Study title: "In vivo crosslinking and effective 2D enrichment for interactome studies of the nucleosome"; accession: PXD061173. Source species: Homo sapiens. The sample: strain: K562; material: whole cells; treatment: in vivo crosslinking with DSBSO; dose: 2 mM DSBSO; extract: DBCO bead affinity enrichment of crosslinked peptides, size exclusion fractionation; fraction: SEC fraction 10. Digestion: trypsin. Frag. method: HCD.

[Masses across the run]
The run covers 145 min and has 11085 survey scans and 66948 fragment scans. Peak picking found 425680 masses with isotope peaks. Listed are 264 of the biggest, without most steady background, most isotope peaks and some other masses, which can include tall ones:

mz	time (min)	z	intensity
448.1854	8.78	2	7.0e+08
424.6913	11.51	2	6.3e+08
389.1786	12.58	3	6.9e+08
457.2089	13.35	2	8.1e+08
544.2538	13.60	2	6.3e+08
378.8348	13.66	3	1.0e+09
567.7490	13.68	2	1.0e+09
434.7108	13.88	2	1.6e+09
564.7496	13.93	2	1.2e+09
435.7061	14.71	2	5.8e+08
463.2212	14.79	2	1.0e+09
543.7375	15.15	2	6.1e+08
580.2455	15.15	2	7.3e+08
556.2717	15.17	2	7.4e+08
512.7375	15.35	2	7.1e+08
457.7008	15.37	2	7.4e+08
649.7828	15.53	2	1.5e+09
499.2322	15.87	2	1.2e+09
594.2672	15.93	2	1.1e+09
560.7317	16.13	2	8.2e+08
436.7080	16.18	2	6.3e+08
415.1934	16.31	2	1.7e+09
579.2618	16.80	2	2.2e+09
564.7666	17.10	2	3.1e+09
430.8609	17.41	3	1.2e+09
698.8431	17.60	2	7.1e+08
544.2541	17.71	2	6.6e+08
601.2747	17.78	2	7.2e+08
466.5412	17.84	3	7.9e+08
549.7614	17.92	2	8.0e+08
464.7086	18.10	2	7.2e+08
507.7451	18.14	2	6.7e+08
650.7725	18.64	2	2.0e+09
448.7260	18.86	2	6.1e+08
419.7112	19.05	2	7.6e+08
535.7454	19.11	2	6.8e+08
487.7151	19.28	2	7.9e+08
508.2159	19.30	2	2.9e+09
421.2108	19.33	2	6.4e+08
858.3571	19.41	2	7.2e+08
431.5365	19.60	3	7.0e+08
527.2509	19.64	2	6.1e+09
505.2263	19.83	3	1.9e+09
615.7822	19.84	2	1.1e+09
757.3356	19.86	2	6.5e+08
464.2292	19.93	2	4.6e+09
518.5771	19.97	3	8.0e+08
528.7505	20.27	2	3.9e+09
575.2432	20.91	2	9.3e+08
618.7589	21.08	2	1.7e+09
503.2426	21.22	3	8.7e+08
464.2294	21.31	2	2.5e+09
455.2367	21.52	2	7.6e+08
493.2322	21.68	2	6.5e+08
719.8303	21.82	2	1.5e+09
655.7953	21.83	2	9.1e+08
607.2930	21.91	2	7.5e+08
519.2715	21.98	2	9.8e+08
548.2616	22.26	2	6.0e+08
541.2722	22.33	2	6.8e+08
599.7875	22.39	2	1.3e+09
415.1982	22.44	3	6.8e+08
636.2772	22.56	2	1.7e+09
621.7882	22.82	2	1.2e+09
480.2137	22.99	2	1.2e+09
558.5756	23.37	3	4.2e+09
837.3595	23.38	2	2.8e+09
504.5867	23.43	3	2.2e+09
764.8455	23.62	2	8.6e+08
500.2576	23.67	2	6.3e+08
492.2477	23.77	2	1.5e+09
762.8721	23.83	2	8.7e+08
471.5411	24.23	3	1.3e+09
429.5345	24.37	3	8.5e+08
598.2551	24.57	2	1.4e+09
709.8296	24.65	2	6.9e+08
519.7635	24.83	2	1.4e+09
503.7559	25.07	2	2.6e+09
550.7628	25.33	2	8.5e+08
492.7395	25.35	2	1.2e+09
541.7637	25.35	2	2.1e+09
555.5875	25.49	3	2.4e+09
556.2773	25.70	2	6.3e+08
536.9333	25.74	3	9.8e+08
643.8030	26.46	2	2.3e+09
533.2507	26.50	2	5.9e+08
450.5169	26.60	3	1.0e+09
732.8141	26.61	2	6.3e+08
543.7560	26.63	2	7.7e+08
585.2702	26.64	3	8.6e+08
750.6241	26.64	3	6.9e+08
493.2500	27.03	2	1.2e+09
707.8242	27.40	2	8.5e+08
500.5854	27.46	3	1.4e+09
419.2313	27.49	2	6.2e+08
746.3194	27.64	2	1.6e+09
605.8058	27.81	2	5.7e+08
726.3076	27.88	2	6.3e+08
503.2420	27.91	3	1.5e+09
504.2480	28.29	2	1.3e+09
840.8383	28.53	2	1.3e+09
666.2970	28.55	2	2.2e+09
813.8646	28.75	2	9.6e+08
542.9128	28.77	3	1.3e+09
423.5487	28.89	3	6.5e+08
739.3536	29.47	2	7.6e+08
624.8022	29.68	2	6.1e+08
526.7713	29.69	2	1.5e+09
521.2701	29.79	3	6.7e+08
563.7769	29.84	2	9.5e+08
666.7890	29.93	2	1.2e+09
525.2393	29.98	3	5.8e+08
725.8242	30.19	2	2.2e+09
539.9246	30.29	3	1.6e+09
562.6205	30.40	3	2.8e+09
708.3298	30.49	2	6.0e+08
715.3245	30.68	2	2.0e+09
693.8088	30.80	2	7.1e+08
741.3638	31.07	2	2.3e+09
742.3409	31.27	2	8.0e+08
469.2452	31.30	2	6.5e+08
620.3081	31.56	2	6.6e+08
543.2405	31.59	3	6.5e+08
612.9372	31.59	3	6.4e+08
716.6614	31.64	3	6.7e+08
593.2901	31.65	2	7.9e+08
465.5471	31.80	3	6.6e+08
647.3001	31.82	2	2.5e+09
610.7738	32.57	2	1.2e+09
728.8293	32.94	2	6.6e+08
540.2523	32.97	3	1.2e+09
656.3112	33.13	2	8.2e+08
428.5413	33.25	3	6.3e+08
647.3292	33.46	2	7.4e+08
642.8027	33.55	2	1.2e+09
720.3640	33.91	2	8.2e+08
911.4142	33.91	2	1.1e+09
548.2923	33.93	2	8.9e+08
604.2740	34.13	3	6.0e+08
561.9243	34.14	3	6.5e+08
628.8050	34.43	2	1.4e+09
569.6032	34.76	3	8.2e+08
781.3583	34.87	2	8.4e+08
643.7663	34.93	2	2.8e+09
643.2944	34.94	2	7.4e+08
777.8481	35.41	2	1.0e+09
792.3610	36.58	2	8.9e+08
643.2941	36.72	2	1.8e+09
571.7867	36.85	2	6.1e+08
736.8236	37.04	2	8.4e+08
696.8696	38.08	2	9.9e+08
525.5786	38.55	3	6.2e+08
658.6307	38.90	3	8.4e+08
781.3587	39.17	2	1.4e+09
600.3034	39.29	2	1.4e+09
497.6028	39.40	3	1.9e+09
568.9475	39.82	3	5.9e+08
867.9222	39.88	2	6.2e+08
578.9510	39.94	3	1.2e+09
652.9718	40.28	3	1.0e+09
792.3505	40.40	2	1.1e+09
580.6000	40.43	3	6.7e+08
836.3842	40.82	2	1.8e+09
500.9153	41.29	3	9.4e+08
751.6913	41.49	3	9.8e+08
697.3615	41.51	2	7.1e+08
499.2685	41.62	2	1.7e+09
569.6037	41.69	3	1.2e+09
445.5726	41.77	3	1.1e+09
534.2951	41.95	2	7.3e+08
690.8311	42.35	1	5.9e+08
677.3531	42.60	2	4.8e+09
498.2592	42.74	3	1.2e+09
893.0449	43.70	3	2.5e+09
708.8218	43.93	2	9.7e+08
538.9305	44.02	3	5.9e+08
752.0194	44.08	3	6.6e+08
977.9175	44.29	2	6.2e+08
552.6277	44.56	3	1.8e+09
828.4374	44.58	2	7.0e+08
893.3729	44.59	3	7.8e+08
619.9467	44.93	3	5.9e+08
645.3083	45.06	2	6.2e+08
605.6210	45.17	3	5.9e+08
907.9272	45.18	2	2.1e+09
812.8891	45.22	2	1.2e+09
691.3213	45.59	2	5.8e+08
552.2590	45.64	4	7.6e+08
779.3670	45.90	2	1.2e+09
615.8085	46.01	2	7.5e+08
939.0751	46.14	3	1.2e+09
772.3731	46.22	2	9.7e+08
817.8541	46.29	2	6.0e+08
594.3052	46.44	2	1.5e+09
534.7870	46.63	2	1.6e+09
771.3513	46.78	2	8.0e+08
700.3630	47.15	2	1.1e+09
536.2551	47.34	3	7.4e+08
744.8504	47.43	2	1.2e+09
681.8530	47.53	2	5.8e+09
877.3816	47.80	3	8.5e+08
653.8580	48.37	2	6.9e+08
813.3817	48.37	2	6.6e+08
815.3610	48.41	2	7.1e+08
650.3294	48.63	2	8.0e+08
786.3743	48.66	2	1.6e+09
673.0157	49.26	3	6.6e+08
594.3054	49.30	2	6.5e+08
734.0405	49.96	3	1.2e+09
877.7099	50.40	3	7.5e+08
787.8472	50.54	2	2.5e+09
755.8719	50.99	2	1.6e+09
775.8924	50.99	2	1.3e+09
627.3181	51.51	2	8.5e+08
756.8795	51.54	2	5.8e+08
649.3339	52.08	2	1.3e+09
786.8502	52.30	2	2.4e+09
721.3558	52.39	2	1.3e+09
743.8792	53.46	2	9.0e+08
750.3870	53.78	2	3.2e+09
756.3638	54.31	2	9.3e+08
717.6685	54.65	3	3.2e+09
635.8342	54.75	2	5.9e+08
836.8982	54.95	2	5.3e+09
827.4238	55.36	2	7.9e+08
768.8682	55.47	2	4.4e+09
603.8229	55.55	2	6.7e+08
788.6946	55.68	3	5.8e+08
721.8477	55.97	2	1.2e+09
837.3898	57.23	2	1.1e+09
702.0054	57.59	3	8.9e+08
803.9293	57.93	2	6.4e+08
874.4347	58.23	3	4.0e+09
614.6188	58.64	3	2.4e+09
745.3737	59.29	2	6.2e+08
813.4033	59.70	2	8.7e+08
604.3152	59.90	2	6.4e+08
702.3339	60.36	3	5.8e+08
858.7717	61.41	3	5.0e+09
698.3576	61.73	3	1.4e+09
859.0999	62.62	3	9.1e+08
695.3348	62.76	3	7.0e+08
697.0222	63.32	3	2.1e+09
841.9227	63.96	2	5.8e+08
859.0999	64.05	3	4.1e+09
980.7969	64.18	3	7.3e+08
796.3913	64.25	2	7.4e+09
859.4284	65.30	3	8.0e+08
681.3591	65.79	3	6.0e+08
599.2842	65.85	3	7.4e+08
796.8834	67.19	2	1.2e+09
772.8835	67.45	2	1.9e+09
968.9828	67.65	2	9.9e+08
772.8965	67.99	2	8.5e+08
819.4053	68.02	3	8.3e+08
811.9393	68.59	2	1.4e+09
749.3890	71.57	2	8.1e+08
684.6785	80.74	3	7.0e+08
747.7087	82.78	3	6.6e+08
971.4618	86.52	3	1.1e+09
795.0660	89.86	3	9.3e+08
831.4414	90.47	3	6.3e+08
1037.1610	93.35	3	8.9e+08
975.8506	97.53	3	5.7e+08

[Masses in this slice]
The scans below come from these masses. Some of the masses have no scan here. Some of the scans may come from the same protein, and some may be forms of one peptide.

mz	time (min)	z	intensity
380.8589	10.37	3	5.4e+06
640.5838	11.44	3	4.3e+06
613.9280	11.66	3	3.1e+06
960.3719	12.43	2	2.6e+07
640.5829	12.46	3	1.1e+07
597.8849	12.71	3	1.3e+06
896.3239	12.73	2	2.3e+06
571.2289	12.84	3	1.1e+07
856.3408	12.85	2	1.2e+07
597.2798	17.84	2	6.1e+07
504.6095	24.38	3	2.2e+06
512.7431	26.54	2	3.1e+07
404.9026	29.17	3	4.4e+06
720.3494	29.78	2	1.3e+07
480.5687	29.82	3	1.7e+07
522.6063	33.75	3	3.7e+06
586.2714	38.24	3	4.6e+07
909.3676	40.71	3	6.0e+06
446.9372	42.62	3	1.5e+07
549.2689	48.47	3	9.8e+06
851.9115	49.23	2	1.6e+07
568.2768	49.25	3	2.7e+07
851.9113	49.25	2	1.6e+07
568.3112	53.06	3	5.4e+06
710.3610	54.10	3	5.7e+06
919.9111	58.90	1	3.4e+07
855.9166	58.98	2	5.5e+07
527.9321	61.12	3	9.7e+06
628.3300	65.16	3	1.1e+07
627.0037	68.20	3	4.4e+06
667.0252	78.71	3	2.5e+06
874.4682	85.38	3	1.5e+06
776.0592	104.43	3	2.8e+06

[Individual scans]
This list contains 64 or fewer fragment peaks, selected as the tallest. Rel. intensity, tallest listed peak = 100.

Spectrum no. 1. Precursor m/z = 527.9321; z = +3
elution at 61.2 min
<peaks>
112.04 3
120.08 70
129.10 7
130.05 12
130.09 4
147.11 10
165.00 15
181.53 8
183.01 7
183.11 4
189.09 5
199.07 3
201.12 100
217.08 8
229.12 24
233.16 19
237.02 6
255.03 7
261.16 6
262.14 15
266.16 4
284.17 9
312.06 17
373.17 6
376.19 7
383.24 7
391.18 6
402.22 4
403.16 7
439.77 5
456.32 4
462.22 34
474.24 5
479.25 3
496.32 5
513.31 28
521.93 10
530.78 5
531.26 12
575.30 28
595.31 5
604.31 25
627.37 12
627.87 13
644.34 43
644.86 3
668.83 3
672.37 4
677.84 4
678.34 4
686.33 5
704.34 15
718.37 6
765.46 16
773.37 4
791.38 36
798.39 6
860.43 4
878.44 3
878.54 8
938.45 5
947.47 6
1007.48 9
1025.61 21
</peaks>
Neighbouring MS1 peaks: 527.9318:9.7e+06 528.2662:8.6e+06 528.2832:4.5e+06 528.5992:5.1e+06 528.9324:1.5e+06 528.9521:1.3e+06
Fragment assignments: 120.08 imm. F, 129.10 y1-H2O, 130.09 y1-NH3, 147.11 y1, 189.09 int SE-CO, 199.07 int SE-H2O, 217.08 int SE, 233.16 int LF-CO, 261.16 int LF, 262.14 y2, 373.17 y3-H2O, 391.18 y3, 402.22 b3, 403.16 int C(+57.02)LE, 462.22 y4, 521.93 precursor-H2O^3, 531.26 b4, 575.30 y5, 644.34 b5, 686.33 y6-H2O, 704.34 y6, 773.37 y7-H2O, 791.38 y7, 860.43 b7-H2O, 878.44 b7, 938.45 y8, 1007.48 b8
Suggested sequence: KC(+57.02)LELFSELAEDK [very strong, 99%]

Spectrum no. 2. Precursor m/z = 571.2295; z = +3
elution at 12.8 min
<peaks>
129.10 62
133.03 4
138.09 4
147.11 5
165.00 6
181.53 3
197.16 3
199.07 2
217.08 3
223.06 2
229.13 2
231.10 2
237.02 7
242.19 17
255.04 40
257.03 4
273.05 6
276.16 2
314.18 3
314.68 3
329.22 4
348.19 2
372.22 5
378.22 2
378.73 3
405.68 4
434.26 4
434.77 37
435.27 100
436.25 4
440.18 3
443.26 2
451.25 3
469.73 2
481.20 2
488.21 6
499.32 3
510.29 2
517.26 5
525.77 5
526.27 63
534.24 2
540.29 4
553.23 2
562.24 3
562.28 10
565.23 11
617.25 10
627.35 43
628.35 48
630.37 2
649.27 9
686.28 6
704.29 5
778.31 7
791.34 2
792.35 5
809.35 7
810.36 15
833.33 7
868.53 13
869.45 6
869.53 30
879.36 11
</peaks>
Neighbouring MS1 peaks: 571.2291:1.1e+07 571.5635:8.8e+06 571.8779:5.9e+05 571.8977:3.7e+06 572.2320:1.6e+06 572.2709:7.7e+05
Fragment assignments: 129.10 y1-H2O, 147.11 y1, 276.16 y2, 440.18 y7^2, 488.21 b4, 534.24 y4, 565.23 precursor-H2O^3, 617.25 b5, 649.27 y5, 686.28 b6-H2O, 704.29 b6, 778.31 y6, 833.33 b7, 879.36 y7
Suggested sequence: RSEDESETEDEEEK [strong, 90%]

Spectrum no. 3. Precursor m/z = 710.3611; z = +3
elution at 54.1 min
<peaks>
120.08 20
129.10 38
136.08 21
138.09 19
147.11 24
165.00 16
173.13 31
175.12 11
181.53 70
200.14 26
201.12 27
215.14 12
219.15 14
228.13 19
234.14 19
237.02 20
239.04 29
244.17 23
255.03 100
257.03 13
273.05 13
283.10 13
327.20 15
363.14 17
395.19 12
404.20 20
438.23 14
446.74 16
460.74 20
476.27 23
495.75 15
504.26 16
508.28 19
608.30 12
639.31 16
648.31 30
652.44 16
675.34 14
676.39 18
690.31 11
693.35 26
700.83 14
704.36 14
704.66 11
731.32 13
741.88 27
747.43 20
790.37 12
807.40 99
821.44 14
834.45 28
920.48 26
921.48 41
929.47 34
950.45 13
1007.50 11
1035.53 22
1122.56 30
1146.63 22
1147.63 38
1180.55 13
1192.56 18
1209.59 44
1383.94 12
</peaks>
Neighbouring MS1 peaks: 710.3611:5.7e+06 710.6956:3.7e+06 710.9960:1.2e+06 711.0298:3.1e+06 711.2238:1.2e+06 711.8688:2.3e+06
Fragment assignments: 129.10 y1-H2O, 147.11 y1, 234.14 y2, 395.19 b4, 476.27 y4, 508.28 b5, 675.34 b7-H2O, 676.39 y6, 693.35 b7, 704.36 precursor-H2O^3, 747.43 y7, 790.37 b8-NH3, 807.40 b8, 834.45 y8, 920.48 b9, 921.48 y9, 1035.53 y10, 1122.56 y11, 1192.56 y12-NH3, 1209.59 y12
Suggested sequence: PPAEIGQNISSNSSASILESK [very strong, 99%]

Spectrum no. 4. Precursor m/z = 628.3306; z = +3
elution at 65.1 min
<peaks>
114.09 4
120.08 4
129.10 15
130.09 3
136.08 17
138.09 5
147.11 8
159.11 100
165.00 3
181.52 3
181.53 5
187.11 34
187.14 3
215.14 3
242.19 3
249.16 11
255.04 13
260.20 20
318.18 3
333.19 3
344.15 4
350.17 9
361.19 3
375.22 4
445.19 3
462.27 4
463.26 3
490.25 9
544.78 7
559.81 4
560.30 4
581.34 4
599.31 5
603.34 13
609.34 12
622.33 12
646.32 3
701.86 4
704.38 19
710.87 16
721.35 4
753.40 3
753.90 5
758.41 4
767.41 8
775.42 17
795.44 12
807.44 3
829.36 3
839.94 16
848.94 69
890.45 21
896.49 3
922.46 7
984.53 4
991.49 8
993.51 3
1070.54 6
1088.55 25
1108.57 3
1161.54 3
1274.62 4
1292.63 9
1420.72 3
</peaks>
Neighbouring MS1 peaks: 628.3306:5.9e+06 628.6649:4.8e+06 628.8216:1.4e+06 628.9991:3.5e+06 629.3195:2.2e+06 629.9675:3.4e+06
Fragment assignments: 120.08 imm. F, 129.10 y1-H2O, 130.09 y1-NH3, 136.08 imm. Y, 147.11 y1, 159.11 a2, 187.11 b2, 187.14 int TL-CO, 215.14 int TL, 242.19 y2-H2O, 260.20 y2, 333.19 int KGF, 344.15 int LDD, 350.17 b3, 375.22 y3, 445.19 int TLDD, 462.27 int YIKG, 463.26 b4, 490.25 y4, 544.78 y10^2, 599.31 int PTDATL, 603.34 y5, 622.33 precursor-H2O^3, 701.86 y13-H2O^2, 704.38 y6, 710.87 y13^2, 767.41 y14^2, 775.42 y7, 795.44 b7, 839.94 y15-H2O^2, 848.94 y15^2, 890.45 y8, 991.49 y9, 1070.54 y10-H2O, 1088.55 y10, 1108.57 b10, 1274.62 y12-H2O, 1292.63 y12
Suggested sequence: SVYIKGFPTDATLDDIK [very strong, 99%]

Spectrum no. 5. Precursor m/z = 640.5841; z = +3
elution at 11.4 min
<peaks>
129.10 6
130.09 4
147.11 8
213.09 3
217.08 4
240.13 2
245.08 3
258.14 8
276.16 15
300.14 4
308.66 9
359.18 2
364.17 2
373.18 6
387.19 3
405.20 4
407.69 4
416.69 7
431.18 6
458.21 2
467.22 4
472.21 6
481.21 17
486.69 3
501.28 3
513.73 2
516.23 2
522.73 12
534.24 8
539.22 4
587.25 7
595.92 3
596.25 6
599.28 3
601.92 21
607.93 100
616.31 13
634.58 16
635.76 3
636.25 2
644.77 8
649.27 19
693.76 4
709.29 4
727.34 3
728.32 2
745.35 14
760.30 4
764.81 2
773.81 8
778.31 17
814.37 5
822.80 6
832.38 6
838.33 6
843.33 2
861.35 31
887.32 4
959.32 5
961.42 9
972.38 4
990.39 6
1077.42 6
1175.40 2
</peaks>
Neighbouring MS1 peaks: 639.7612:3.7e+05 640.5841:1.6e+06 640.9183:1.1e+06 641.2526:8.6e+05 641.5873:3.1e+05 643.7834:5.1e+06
Against scan 2, the neutral mass is about 208.06 Da heavier. Shared peaks include that scan's y1, y2, y4, y5 and y6.
Fragment assignments: 129.10 y1-H2O, 130.09 y1-NH3, 147.11 y1, 217.08 int SE, 245.08 int ED, 258.14 y2-H2O, 276.16 y2, 300.14 b5-NH3^2, 308.66 b5^2, 364.17 b6-H2O^2, 373.18 b6^2, 387.19 y3-H2O, 405.20 y3, 407.69 b7-H2O^2, 416.69 b7^2, 431.18 y7-H3PO4^2, 472.21 b8-H2O^2, 481.21 b8^2, 501.28 b4, 516.23 y4-H2O, 522.73 b9-H3PO4^2, 534.24 y4, 539.22 y9-H3PO4^2, 587.25 b10-H3PO4^2, 599.28 b5-NH3, 607.93 precursor-H3PO4^3, 616.31 b5, 634.58 precursor-H2O^3, 644.77 b11-H3PO4^2, 649.27 y5, 693.76 b11^2, 709.29 b12-H3PO4^2, 727.34 b6-H2O, 728.32 b6-NH3, 745.35 b6, 760.30 y6-H2O, 773.81 b13-H3PO4^2, 778.31 y6, 814.37 b7-H2O, 822.80 b13^2, 832.38 b7, 838.33 b14-H3PO4^2, 861.35 y7-H3PO4, 887.32 b14^2, 959.32 y7, 961.42 b8, 990.39 y8-H3PO4, 1077.42 y9-H3PO4, 1175.40 y9
Suggested sequence: KRSEDESET(+79.97)EDEEEK [very strong, 99%]

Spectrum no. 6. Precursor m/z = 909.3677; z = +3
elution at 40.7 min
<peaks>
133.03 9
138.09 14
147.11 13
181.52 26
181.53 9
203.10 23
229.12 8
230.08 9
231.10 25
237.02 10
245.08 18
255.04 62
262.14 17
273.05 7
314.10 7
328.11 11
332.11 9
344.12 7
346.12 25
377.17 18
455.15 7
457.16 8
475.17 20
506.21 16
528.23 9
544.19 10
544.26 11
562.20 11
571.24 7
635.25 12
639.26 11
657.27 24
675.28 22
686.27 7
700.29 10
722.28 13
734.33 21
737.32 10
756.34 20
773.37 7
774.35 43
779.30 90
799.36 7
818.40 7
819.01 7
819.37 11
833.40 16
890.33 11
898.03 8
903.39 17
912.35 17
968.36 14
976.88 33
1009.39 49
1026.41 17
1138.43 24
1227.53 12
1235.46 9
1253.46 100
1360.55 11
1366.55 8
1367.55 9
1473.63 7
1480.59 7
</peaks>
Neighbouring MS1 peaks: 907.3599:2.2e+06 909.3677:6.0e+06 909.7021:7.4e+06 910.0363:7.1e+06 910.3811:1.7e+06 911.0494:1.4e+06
Fragment assignments: 147.11 y1, 203.10 a2, 229.12 int VE, 230.08 int ND, 231.10 b2, 245.08 int ED, 262.14 y2, 314.10 int DES-H2O, 328.11 b3-H2O, 332.11 int DES, 344.12 int NND, 346.12 b3, 377.17 y3, 457.16 b4-H2O, 475.17 b4, 506.21 y4, 544.19 b5-H2O, 562.20 b5, 635.25 y5, 657.27 b6-H2O, 675.28 b6, 722.28 y6, 756.34 b7-H2O, 774.35 b7, 779.30 y7, 890.33 y8-H2O, 903.39 b8, 912.35 y16^2, 968.36 y17-NH3^2, 976.88 y17^2, 1009.39 y9, 1026.41 y18^2, 1138.43 y10, 1235.46 y11-H2O, 1253.46 y11, 1360.55 b12, 1366.55 y12, 1367.55 y12 iso1, 1473.63 b13, 1480.59 y13
Suggested sequence: TEDESLVENNDNIDETEGSEEDDK [very strong, 99%]

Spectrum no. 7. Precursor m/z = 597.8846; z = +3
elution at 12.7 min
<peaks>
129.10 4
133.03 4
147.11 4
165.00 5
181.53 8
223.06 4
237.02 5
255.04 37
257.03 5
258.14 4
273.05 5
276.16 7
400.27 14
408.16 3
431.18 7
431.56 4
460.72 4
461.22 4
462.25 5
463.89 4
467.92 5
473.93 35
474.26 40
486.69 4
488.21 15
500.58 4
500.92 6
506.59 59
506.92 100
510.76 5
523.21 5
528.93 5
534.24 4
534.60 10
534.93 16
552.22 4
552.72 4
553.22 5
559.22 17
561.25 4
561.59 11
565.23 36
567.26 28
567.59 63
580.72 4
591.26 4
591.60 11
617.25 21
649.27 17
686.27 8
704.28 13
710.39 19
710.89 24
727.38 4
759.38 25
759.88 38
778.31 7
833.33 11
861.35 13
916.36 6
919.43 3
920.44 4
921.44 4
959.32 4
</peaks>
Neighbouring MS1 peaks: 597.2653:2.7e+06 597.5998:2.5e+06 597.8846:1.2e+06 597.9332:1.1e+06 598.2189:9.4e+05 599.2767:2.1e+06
Relative to scan 2, the neutral mass is about 79.97 Da heavier. The peaks in common include scan 2's b5, b6, b7, y1, y2, y4, y5 and y6. Shifted by that mass: scan 2's y7 to 959.32.
Fragment assignments: 129.10 y1-H2O, 147.11 y1, 258.14 y2-H2O, 276.16 y2, 408.16 b7-H2O^2, 431.18 y7-H3PO4^2, 488.21 b4, 523.21 b9-H3PO4^2, 534.24 y4, 565.23 precursor-H3PO4^3, 580.72 b10-H3PO4^2, 617.25 b5, 649.27 y5, 686.27 b6-H2O, 704.28 b6, 778.31 y6, 833.33 b7, 861.35 y7-H3PO4, 916.36 b8-H3PO4, 959.32 y7
Suggested sequence: RSEDESET(+79.97)EDEEEK [very strong, 99%]

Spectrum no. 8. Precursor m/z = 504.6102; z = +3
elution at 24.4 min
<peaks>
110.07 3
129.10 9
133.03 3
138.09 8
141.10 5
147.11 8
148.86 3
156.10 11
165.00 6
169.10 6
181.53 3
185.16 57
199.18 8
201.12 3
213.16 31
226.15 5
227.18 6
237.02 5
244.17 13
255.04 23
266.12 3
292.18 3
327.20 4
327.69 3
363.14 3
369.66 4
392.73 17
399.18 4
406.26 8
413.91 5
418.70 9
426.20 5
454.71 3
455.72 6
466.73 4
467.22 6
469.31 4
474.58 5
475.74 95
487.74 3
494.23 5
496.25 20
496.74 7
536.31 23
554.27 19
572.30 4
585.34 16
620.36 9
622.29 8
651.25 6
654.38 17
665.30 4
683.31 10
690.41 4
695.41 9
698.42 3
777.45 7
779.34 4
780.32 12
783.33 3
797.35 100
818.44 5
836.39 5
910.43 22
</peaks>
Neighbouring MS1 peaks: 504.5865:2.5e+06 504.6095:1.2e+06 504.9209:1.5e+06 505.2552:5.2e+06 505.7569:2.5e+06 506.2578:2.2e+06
Fragment assignments: 110.07 imm. H, 129.10 y1-H2O, 138.09 y2^2, 147.11 y1, 266.12 b2, 494.23 b4, 622.29 b5, 690.41 y6, 777.45 y7
Suggested sequence: HQVEQLSSSLKQK [strong, 90%]

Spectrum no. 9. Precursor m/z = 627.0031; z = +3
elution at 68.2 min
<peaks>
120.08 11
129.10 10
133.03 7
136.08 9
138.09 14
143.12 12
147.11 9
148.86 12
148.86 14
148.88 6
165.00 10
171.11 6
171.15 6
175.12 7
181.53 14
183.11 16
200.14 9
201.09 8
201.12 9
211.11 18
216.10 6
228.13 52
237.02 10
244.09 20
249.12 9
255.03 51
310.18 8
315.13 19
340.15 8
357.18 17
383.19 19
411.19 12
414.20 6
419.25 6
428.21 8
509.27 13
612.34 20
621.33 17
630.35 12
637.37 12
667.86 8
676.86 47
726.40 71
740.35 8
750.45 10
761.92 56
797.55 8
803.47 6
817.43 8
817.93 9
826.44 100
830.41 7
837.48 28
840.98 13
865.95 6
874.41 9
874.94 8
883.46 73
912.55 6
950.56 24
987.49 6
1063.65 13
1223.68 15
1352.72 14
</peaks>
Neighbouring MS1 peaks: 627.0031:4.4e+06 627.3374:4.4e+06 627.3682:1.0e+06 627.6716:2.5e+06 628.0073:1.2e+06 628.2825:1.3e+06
Fragment assignments: 129.10 y1-H2O, 136.08 imm. Y, 143.12 int AV-CO, 147.11 y1, 171.11 int AV, 183.11 int LS-H2O, 200.14 a2, 201.09 int EA, 201.12 int LS, 211.11 b2-NH3, 216.10 int NE-CO, 228.13 b2, 244.09 int NE, 310.18 y2, 315.13 int NEA, 340.15 b3-NH3, 357.18 b3, 411.19 b4-NH3, 414.20 int NEAV, 419.25 y7^2, 428.21 b4, 509.27 y4, 612.34 y10^2, 621.33 precursor-NH3^3, 637.37 y5, 667.86 y11-H2O^2, 676.86 y11^2, 726.40 y12^2, 750.45 y6, 761.92 y13^2, 817.43 y14-H2O^2, 817.93 y14-NH3^2, 826.44 y14^2, 837.48 y7, 874.94 y15-NH3^2, 883.46 y15^2, 950.56 y8, 1063.65 y9, 1223.68 y10, 1352.72 y11
Suggested sequence: INEAVEC(+57.02)LLSLKAQYK [very strong, 99%]

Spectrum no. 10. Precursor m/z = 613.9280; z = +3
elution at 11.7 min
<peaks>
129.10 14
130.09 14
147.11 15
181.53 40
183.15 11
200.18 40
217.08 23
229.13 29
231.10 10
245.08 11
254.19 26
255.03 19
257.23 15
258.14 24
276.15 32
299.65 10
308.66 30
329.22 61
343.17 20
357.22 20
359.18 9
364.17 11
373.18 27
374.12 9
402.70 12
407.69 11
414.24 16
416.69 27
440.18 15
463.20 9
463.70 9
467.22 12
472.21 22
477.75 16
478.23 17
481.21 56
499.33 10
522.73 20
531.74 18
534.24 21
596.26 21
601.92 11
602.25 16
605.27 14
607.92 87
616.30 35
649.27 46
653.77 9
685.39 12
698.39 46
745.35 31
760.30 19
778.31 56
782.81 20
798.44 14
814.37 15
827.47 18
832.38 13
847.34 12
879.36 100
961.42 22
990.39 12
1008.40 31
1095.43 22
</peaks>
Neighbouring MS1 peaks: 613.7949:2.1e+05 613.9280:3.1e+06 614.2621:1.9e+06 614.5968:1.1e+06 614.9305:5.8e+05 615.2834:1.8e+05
Relative to scan 5, this peptide measures about 79.97 Da lighter. Shared peaks include that scan's b7^2, b8, b8^2, y1, y2, y4, y5 and y6. Moved by the same mass, divided by the ion's charge: scan 5's b11^2 to 653.77, b13^2 to 782.81, b14^2 to 847.34, y7 to 879.36, y9 to 1095.43.
Fragment assignments: 129.10 y1-H2O, 130.09 y1-NH3, 147.11 y1, 217.08 int SE, 231.10 int ET, 245.08 int ED, 258.14 y2-H2O, 276.15 y2, 299.65 b5-H2O^2, 308.66 b5^2, 364.17 b6-H2O^2, 373.18 b6^2, 374.12 int EDE, 407.69 b7-H2O^2, 416.69 b7^2, 440.18 y7^2, 472.21 b8-H2O^2, 481.21 b8^2, 522.73 b9-H2O^2, 531.74 b9^2, 534.24 y4, 596.26 b10^2, 607.92 precursor-H2O^3, 616.30 b5, 649.27 y5, 653.77 b11^2, 745.35 b6, 760.30 y6-H2O, 778.31 y6, 782.81 b13^2, 814.37 b7-H2O, 832.38 b7, 847.34 b14^2, 879.36 y7, 961.42 b8, 990.39 y8-H2O, 1008.40 y8, 1095.43 y9
Suggested sequence: KRSEDESETEDEEEK [very strong, 99%]

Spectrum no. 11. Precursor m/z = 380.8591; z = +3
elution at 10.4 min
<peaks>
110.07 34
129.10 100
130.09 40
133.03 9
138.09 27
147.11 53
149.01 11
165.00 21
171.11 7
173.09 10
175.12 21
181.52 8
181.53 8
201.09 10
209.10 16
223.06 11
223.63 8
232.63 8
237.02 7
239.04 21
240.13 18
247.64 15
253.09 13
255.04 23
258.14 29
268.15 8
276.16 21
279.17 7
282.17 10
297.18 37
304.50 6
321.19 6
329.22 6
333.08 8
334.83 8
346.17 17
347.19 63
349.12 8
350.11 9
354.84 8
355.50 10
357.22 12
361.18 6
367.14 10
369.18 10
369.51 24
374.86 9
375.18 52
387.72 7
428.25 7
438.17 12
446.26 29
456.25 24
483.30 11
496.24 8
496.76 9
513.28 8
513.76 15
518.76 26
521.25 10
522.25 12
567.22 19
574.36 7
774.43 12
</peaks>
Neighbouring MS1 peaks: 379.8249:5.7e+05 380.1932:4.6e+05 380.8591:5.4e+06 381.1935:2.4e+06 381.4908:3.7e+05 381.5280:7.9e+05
Fragment assignments: 110.07 imm. H, 129.10 y1-H2O, 130.09 y1-NH3, 147.11 y1, 171.11 int VA, 173.09 int AE-CO, 201.09 int AE, 209.10 int HA, 223.63 y4^2, 253.09 int DH, 258.14 y2-H2O, 276.16 y2, 279.17 y5-NH3^2, 304.50 y8^3, 347.19 y3, 349.12 b3-H2O, 350.11 b3-NH3, 367.14 b3, 374.86 precursor-H2O^3, 375.18 precursor-NH3^3, 387.72 y7^2, 428.25 y4-H2O, 438.17 b4, 446.26 y4, 456.25 y8^2, 513.76 y9^2, 567.22 b5, 574.36 y5, 774.43 y7
Suggested sequence: NDHAEKVAEK [very strong, 99%]

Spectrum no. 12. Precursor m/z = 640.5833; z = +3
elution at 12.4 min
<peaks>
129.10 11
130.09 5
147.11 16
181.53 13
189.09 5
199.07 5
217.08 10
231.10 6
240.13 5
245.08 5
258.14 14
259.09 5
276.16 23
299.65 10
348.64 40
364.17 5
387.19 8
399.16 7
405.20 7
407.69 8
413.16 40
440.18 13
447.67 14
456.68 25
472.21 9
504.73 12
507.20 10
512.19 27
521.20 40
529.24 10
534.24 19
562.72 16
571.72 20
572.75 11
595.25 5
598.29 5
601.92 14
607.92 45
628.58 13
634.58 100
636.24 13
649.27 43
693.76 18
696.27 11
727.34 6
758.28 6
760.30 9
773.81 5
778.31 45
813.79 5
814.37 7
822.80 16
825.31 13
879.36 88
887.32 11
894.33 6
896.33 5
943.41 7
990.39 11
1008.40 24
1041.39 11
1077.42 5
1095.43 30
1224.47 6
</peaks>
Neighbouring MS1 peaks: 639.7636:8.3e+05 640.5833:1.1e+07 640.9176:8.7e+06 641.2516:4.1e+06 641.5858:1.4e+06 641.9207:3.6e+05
Same precursor as scan 5. A modification may sit on another residue here, which would move the fragments between the two sites. Recurring here: that scan's b13^2, b14^2, y1, y2, y3, y4, y5 and y6.
Fragment assignments: 129.10 y1-H2O, 130.09 y1-NH3, 147.11 y1, 189.09 int ES-CO, 199.07 int ES-H2O, 217.08 int ES, 231.10 int ET, 245.08 int ED, 258.14 y2-H2O, 259.09 int EE, 276.16 y2, 299.65 b5-H3PO4^2, 348.64 b5^2, 364.17 b6-H3PO4^2, 387.19 y3-H2O, 405.20 y3, 407.69 b7-H3PO4^2, 413.16 b6^2, 440.18 y7^2, 447.67 b7-H2O^2, 456.68 b7^2, 472.21 b8-H3PO4^2, 512.19 b8-H2O^2, 521.20 b8^2, 534.24 y4, 562.72 b9-H2O^2, 571.72 b9^2, 598.29 b5-H3PO4, 607.92 precursor-H3PO4^3, 634.58 precursor-H2O^3, 636.24 b10^2, 649.27 y5, 693.76 b11^2, 696.27 b5, 727.34 b6-H3PO4, 758.28 b12^2, 760.30 y6-H2O, 773.81 b13-H3PO4^2, 778.31 y6, 813.79 b13-H2O^2, 814.37 b7-H3PO4, 822.80 b13^2, 825.31 b6, 879.36 y7, 887.32 b14^2, 894.33 b7-H2O, 896.33 y14^2, 943.41 b8-H3PO4, 990.39 y8-H2O, 1008.40 y8, 1041.39 b8, 1077.42 y9-H2O, 1095.43 y9, 1224.47 y10
Suggested sequence: KRS(+79.97)EDESETEDEEEK [very strong, 98%]

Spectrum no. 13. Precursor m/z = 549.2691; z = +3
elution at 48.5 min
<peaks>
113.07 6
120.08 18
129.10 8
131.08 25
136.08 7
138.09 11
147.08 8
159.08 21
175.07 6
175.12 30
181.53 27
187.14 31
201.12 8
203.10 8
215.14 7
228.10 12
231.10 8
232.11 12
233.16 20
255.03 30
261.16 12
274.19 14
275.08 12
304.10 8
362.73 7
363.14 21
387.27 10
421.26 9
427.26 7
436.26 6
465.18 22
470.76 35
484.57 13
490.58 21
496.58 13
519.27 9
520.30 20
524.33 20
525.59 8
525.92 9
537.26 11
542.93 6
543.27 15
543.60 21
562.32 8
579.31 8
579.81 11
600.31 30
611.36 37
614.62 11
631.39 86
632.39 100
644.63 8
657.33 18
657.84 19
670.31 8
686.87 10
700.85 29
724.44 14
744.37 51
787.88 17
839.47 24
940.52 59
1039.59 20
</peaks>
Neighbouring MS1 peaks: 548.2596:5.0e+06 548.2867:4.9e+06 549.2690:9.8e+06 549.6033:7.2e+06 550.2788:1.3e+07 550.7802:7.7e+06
Fragment assignments: 131.08 a2, 147.08 int SS-CO, 159.08 b2, 175.07 int SS, 175.12 y1, 201.12 int VT, 228.10 b3-H2O, 274.19 y2, 275.08 int NC(+57.02), 362.73 y6^2, 387.27 y3, 470.76 y8^2, 496.58 y13^3, 520.30 y9^2, 524.33 y4, 525.59 y14^3, 525.92 y14^3 iso1, 543.27 precursor-H2O^3, 543.60 precursor-H2O^3 iso1, 600.31 y10^2, 611.36 y5, 657.33 y11^2, 657.84 y11^2 iso1, 700.85 y12^2, 724.44 y6, 744.37 y13^2, 787.88 y14^2, 839.47 y7, 940.52 y8, 1039.59 y9
Suggested sequence: ASSSNC(+57.02)VTDISHLVR [very strong, 99%]

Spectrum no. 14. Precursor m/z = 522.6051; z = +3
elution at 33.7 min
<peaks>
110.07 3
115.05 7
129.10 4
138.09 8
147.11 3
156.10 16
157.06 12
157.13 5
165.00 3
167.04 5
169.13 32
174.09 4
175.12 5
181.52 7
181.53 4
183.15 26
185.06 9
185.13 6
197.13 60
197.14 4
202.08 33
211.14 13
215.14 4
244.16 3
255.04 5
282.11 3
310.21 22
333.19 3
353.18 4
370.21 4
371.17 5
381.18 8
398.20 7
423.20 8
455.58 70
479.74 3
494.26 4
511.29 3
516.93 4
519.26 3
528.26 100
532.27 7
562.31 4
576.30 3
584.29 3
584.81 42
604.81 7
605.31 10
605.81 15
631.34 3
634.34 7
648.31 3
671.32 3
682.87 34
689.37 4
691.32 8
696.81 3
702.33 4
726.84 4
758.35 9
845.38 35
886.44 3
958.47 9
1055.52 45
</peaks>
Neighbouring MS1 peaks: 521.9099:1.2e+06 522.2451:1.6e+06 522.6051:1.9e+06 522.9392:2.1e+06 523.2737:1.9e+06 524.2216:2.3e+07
Fragment assignments: 110.07 imm. H, 169.13 int PV-CO, 174.09 a2, 175.12 y1, 183.15 int IP-CO, 185.06 b2-NH3, 197.13 int PV, 202.08 b2, 211.14 int IP, 282.11 b3-NH3, 310.21 int PVI, 333.19 y3, 370.21 a4, 381.18 b4-NH3, 398.20 b4, 423.20 y8^2, 455.58 y13^3, 479.74 y9^2, 494.26 b5-NH3, 511.29 b5, 516.93 precursor-NH3^3, 519.26 y10-H2O^2, 528.26 y10^2, 576.30 y11-NH3^2, 584.29 y5, 584.81 y11^2, 634.34 y12^2, 671.32 y6, 682.87 y13^2, 758.35 y7, 845.38 y8, 958.47 y9, 1055.52 y10
Suggested sequence: SNPVIPISSSNHSAR [very strong, 99%]

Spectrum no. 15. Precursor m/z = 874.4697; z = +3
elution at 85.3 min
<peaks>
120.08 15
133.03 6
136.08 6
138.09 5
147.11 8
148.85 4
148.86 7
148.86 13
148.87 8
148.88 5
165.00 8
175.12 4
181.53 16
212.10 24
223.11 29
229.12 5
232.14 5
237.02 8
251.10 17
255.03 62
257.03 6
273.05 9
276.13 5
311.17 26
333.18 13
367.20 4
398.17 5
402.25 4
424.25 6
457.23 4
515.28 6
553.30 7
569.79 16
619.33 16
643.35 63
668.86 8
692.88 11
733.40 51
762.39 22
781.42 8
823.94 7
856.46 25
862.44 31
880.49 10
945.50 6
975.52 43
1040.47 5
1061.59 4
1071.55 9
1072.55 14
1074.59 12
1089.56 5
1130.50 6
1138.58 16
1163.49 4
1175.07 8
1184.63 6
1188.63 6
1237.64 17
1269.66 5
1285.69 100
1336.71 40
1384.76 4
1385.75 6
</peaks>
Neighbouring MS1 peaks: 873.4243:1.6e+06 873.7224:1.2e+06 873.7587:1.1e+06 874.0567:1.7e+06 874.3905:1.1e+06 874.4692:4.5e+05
Fragment assignments: 120.08 imm. F, 136.08 imm. Y, 175.12 y1, 212.10 int PN, 229.12 int VE, 232.14 y2, 276.13 b2, 311.17 int VPN, 367.20 y7^2, 402.25 y4, 424.25 int PNVI, 457.23 int VEEV, 553.30 int PNVIE, 569.79 b9^2, 619.33 b10^2, 643.35 y12^2, 668.86 b11^2, 692.88 y13^2, 733.40 y7, 781.42 b6, 823.94 b14^2, 862.44 y8, 880.49 b7, 975.52 y9, 1074.59 y10, 1138.58 b9, 1188.63 y11, 1237.64 b10, 1285.69 y12, 1336.71 b11, 1384.76 y13, 1385.75 y13 iso1
Suggested sequence: FQKTLYVEEVVPNVIEPSFGLGR [very strong, 99%]

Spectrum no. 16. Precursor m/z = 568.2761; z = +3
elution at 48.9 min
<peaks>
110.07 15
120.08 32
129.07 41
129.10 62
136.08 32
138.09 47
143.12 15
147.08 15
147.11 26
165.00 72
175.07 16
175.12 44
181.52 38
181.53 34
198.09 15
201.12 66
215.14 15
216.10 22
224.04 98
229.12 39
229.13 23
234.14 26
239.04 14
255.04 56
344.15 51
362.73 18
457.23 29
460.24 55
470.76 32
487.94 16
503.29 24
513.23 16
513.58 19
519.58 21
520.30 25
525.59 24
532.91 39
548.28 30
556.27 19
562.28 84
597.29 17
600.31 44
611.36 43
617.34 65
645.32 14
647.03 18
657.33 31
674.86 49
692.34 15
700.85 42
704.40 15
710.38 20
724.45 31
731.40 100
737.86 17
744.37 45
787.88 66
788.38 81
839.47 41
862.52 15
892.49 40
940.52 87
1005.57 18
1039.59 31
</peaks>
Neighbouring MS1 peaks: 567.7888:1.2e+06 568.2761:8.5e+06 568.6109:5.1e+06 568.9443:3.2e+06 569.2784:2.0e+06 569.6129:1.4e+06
Relative to scan 13, this peptide measures about 57.02 Da heavier. Recurring here: that scan's y9, y9^2, y10^2, y11^2, y12^2, y13^2, y14^2 and y14^3. Shifted by that mass: that scan's b2 to 216.10 (b3 here).
Fragment assignments: 110.07 imm. H, 129.07 b2, 175.12 y1, 198.09 b3-H2O, 216.10 b3, 362.73 y6^2, 470.76 y8^2, 520.30 y9^2, 525.59 y14^3, 562.28 precursor-H2O^3, 600.31 y10^2, 611.36 y5, 657.33 y11^2, 692.34 y12-NH3^2, 700.85 y12^2, 724.45 y6, 744.37 y13^2, 787.88 y14^2, 788.38 y14^2 iso1, 839.47 y7, 940.52 y8, 1039.59 y9
Suggested sequence: GASSSNC(+57.02)VTDISHLVR [very strong, 99%]

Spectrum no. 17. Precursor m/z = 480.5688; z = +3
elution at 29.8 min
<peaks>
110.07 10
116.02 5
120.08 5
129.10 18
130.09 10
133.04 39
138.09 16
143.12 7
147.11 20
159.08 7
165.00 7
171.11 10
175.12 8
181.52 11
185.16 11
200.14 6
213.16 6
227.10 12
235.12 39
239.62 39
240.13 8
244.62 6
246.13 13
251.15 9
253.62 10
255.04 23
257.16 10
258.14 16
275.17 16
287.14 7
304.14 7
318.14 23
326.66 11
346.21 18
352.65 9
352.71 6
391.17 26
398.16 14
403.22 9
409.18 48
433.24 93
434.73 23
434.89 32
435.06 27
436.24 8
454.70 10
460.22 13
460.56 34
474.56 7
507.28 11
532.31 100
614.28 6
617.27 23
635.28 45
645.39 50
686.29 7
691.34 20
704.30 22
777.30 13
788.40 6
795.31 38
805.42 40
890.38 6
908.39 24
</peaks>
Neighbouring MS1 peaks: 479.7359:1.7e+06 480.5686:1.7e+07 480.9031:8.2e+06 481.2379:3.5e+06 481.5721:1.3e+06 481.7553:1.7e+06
Fragment assignments: 110.07 imm. H, 129.10 y1-H2O, 130.09 y1-NH3, 133.04 imm. C(cam), 138.09 y2^2, 147.11 y1, 159.08 int SA, 185.16 int LV-CO, 213.16 int LV, 227.10 int PE, 235.12 b2, 244.62 b5-H2O^2, 253.62 b5^2, 257.16 y2-H2O, 258.14 y2-NH3, 275.17 y2, 287.14 int SAQ, 304.14 b3-H2O, 318.14 b6^2, 346.21 y3, 391.17 b4-H2O, 398.16 b7^2, 403.22 y7^2, 409.18 b4, 433.24 y4, 454.70 b8^2, 460.22 int C(+57.02)LVS, 532.31 y5, 617.27 b6-H2O, 635.28 b6, 645.39 y6, 777.30 b7-H2O, 788.40 y7-NH3, 795.31 b7, 805.42 y7, 890.38 b8-H2O, 908.39 b8
Suggested sequence: HPSSPEC(+57.02)LVSAQK [very strong, 99%]

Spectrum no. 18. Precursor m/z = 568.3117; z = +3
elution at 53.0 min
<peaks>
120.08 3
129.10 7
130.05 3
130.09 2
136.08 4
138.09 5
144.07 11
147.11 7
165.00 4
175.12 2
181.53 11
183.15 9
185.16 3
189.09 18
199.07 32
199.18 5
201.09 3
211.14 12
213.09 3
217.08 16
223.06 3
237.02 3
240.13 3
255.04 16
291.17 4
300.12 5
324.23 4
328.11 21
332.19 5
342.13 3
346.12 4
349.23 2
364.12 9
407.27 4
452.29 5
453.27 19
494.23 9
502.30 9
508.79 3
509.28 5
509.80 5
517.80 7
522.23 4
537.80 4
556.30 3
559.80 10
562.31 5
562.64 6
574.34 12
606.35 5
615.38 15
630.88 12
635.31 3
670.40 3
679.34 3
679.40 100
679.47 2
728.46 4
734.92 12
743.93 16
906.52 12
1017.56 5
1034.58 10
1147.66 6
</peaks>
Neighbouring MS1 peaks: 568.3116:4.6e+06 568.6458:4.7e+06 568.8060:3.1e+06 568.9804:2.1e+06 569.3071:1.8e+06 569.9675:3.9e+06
Fragment assignments: 129.10 y1-H2O, 130.09 y1-NH3, 147.11 y1, 183.15 int PL-CO, 189.09 a2, 199.07 b2-H2O, 211.14 int PL, 217.08 b2, 291.17 y3, 324.23 int PLI, 328.11 b3-H2O, 346.12 b3, 452.29 int PLIQ, 453.27 y13^3, 508.79 y10-H2O^2, 509.28 y10-NH3^2, 517.80 y10^2, 562.31 precursor-H2O^3, 562.64 precursor-H2O^3 iso1, 574.34 y11^2, 606.35 y6, 630.88 y12^2, 670.40 y13-H2O^2, 679.40 y13^2, 734.92 y14-H2O^2, 743.93 y14^2, 906.52 y9, 1017.56 y10-NH3, 1034.58 y10, 1147.66 y11
Suggested sequence: DTEPLIQTAKTTLGSK [very strong, 99%]

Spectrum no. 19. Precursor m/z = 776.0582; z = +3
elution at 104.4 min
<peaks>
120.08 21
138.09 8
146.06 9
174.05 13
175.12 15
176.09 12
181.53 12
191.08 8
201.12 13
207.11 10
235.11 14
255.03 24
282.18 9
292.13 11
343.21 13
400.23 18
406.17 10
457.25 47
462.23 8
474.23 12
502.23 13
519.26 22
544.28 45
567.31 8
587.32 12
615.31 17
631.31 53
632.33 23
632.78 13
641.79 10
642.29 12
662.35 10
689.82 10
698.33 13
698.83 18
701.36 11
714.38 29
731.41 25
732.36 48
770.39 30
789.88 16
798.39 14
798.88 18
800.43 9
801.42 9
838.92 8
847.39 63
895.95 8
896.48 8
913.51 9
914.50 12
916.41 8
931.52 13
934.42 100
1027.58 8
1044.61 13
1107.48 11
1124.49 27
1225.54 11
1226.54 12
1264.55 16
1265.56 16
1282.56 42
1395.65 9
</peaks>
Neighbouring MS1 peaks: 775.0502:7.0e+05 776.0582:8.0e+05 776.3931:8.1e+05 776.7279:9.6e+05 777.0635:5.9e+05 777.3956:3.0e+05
Fragment assignments: 120.08 imm. F, 175.12 y1, 201.12 int SL, 207.11 a2, 235.11 b2, 292.13 b3, 343.21 y3, 400.23 y4, 406.17 b4, 457.25 y5, 462.23 int LGTW(+3.99), 502.23 b5-NH3, 519.26 b5, 544.28 y6, 615.31 b6-NH3, 631.31 y7, 632.78 y13-H2O^2, 641.79 y13^2, 642.29 y13^2 iso1, 698.33 y14^2, 698.83 y14^2 iso1, 714.38 b7-NH3, 731.41 b7, 732.36 y8, 770.39 precursor-NH3^3, 798.39 y16^2, 798.88 y16^2 iso1, 800.43 b8-H2O, 838.92 y17-H2O^2, 847.39 y9, 895.95 y18-NH3^2, 913.51 b9-H2O, 914.50 b9-NH3, 916.41 y10-H2O, 931.52 b9, 934.42 y10, 1027.58 b10-NH3, 1044.61 b10, 1124.49 y11, 1225.54 y12, 1226.54 y12 iso1, 1264.55 y13-H2O, 1265.56 y13-H2O iso1, 1282.56 y13, 1395.65 y14
Suggested sequence: FSGNLLVSLLGTW(+3.99)SDTSSGGPAR [strong, 90%]

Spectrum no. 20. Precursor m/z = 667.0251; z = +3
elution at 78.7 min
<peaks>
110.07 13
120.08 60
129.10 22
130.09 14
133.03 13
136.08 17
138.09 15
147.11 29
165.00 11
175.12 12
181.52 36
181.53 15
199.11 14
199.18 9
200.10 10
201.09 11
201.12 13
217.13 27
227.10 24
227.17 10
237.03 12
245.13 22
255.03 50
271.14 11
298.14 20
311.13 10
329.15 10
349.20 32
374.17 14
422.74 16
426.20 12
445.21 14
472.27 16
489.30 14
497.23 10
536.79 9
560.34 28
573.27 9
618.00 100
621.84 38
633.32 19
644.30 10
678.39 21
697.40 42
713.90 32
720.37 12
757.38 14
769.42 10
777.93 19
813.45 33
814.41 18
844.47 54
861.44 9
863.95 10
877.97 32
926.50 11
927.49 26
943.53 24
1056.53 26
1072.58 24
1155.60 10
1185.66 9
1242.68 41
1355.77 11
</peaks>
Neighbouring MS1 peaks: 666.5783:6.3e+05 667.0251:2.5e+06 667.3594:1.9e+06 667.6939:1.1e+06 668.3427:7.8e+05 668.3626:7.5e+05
Fragment assignments: 110.07 imm. H, 120.08 imm. F, 129.10 y1-H2O, 130.09 y1-NH3, 147.11 y1, 199.11 int PE-CO, 200.10 int AQ, 201.09 int EA, 217.13 a2, 227.10 int PE, 245.13 b2, 271.14 int AQA, 298.14 int PEA, 311.13 int EAQ-H2O, 329.15 int EAQ, 349.20 y7^2, 374.17 b3, 422.74 y8^2, 426.20 int PEAQ, 445.21 b4, 472.27 y9^2, 489.30 y5, 497.23 int PEAQA, 536.79 y10^2, 560.34 y6, 573.27 b5, 618.00 y18^3, 621.84 y12^2, 644.30 b6, 678.39 y13^2, 697.40 y7, 713.90 y14^2, 720.37 b13^2, 757.38 b7, 769.42 y15-NH3^2, 777.93 y15^2, 813.45 y16^2, 814.41 b8, 844.47 y8, 861.44 b17-H2O^2, 877.97 y17^2, 926.50 y18^2, 927.49 b9, 943.53 y9, 1056.53 b10, 1072.58 y10, 1155.60 b11, 1185.66 y11, 1242.68 y12, 1355.77 y13
Suggested sequence: FPEAQALGLEVFHAGTALK [very strong, 99%]

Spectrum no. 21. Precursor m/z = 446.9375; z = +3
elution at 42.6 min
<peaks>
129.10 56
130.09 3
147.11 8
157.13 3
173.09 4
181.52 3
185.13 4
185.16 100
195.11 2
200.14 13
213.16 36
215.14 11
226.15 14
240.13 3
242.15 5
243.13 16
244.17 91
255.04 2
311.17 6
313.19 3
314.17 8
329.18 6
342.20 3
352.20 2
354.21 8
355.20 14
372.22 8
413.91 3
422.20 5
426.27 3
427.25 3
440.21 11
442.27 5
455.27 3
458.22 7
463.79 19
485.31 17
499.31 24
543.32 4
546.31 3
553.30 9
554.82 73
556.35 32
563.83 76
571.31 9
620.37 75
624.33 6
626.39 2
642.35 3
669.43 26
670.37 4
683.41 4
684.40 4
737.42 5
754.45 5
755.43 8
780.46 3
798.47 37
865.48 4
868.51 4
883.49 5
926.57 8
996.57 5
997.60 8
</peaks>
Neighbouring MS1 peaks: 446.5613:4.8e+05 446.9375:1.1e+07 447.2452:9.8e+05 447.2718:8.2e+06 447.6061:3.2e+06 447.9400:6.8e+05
Fragment assignments: 129.10 y1-H2O, 130.09 y1-NH3, 147.11 y1, 157.13 int LA-CO, 185.13 int LA, 185.16 a2, 200.14 int AK, 213.16 b2, 215.14 int LE-CO, 226.15 y2-H2O, 242.15 int LQ, 243.13 int LE, 244.17 y2, 311.17 int EAK-H2O, 313.19 int ALQ, 314.17 int LEA, 329.18 int EAK, 342.20 b3, 354.21 y3-H2O, 355.20 y3-NH3, 372.22 y3, 413.91 y11^3, 426.27 int LALQ, 427.25 int ELAL, 442.27 int LEAK, 455.27 y8-NH3^2, 458.22 int EAKE, 463.79 y8^2, 485.31 y4, 499.31 y9^2, 554.82 y10-H2O^2, 556.35 y5, 563.83 y10^2, 620.37 y11^2, 669.43 y6, 670.37 b6, 780.46 y7-H2O, 798.47 y7, 926.57 y8, 997.60 y9
Suggested sequence: VLEAKELALQPK [very strong, 99%]

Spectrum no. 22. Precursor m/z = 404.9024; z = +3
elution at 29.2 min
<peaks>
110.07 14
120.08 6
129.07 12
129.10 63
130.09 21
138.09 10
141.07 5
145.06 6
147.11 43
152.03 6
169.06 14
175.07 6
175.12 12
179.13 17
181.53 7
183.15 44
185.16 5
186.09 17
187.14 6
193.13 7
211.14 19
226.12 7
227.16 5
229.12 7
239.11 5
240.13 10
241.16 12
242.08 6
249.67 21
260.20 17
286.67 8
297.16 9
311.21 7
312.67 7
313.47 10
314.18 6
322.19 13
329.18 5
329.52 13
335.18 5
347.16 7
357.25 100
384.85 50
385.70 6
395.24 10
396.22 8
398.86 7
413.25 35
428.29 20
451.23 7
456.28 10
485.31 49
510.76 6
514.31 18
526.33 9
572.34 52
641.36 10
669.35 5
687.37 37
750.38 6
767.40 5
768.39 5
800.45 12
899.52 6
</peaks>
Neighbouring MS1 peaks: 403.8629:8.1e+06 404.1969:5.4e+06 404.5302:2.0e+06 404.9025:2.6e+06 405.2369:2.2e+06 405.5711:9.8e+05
Fragment assignments: 129.07 int GA, 129.10 y1-H2O, 130.09 y1-NH3, 145.06 int SG, 147.11 y1, 169.06 b2-NH3, 179.13 y3^2, 183.15 int PI-CO, 186.09 b2, 211.14 int PI, 226.12 int GAP, 229.12 int LD, 260.20 y2, 286.67 y6^2, 297.16 b3-NH3, 312.67 b6-NH3^2, 314.18 b3, 335.18 y7-H2O^2, 357.25 y3, 395.24 b4-H2O, 396.22 b4-NH3, 413.25 b4, 428.29 y4, 456.28 int KVLD, 485.31 y5, 514.31 y10^2, 526.33 b5, 572.34 y6, 641.36 b6, 669.35 y7-H2O, 687.37 y7, 767.40 b8-H2O, 768.39 b8-NH3, 800.45 y8, 899.52 y9
Suggested sequence: GQKVLDSGAPIK [very strong, 99%]

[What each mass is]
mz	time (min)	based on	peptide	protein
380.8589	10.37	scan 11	NDHAEKVAEK	RANBP1
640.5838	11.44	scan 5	KRSEDESET(+79.97)EDEEEK	MCM3
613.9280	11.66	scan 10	KRSEDESETEDEEEK	MCM3
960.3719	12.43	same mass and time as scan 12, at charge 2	KRS(+79.97)EDESETEDEEEK	MCM3
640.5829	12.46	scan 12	KRS(+79.97)EDESETEDEEEK	MCM3
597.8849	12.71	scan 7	RSEDESET(+79.97)EDEEEK	MCM3
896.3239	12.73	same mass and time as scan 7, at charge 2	RSEDESET(+79.97)EDEEEK	MCM3
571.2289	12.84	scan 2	RSEDESETEDEEEK	MCM3
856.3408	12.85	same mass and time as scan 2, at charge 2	RSEDESETEDEEEK	MCM3
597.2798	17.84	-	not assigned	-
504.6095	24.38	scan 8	HQVEQLSSSLKQK	NUMA1
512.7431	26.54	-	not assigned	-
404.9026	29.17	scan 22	GQKVLDSGAPIK	ATP5F1B
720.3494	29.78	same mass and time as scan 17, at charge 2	HPSSPEC(+57.02)LVSAQK	NUMA1
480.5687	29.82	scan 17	HPSSPEC(+57.02)LVSAQK	NUMA1
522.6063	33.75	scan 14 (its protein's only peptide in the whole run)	SNPVIPISSSNHSAR	CNOT4 (rests on one peptide)
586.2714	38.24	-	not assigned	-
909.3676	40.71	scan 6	TEDESLVENNDNIDETEGSEEDDK	a variant or close relative of NASP
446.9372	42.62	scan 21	VLEAKELALQPK	GARS1
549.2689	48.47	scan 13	ASSSNC(+57.02)VTDISHLVR	NASP
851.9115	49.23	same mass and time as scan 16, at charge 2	GASSSNC(+57.02)VTDISHLVR	NASP
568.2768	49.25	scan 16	GASSSNC(+57.02)VTDISHLVR	NASP
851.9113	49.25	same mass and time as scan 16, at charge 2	GASSSNC(+57.02)VTDISHLVR	NASP
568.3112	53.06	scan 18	DTEPLIQTAKTTLGSK	CCT5
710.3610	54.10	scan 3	PPAEIGQNISSNSSASILESK	EPRS1
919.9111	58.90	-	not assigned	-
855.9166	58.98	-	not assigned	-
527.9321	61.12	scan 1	KC(+57.02)LELFSELAEDK	HSP90AB1
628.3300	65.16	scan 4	SVYIKGFPTDATLDDIK	SSB
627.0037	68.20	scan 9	INEAVEC(+57.02)LLSLKAQYK	EPRS1
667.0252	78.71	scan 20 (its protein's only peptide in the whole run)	FPEAQALGLEVFHAGTALK	GART (rests on one peptide)
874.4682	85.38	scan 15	FQKTLYVEEVVPNVIEPSFGLGR	GARS1
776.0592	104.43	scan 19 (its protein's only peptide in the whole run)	FSGNLLVSLLGTW(+3.99)SDTSSGGPAR	SEC61A1 (rests on one peptide)

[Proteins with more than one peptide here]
- Scans 2, 5, 7, 10 and 12: 2 peptides of DNA replication licensing factor MCM3 (MCM3, P25205). These scans cover residues 666-680 of its 808 residues.
- Scans 3 and 9: 2 peptides of Bifunctional glutamate/proline--tRNA ligase (EPRS1, P07814). These scans cover residues 804-824 and 850-865 of its 1512 residues.
- Scans 6, 13 and 16: 3 peptides of Nuclear autoantigenic sperm protein (NASP, P49321) or of its close relatives.
- Scans 8 and 17: 2 peptides of Nuclear mitotic apparatus protein 1 (NUMA1, Q14980). These scans cover residues 74-86 and 551-563 of its 2115 residues.
- Scans 15 and 21: 2 peptides of Glycine--tRNA ligase (GARS1, P41250). These scans cover residues 104-115 and 561-583 of its 739 residues.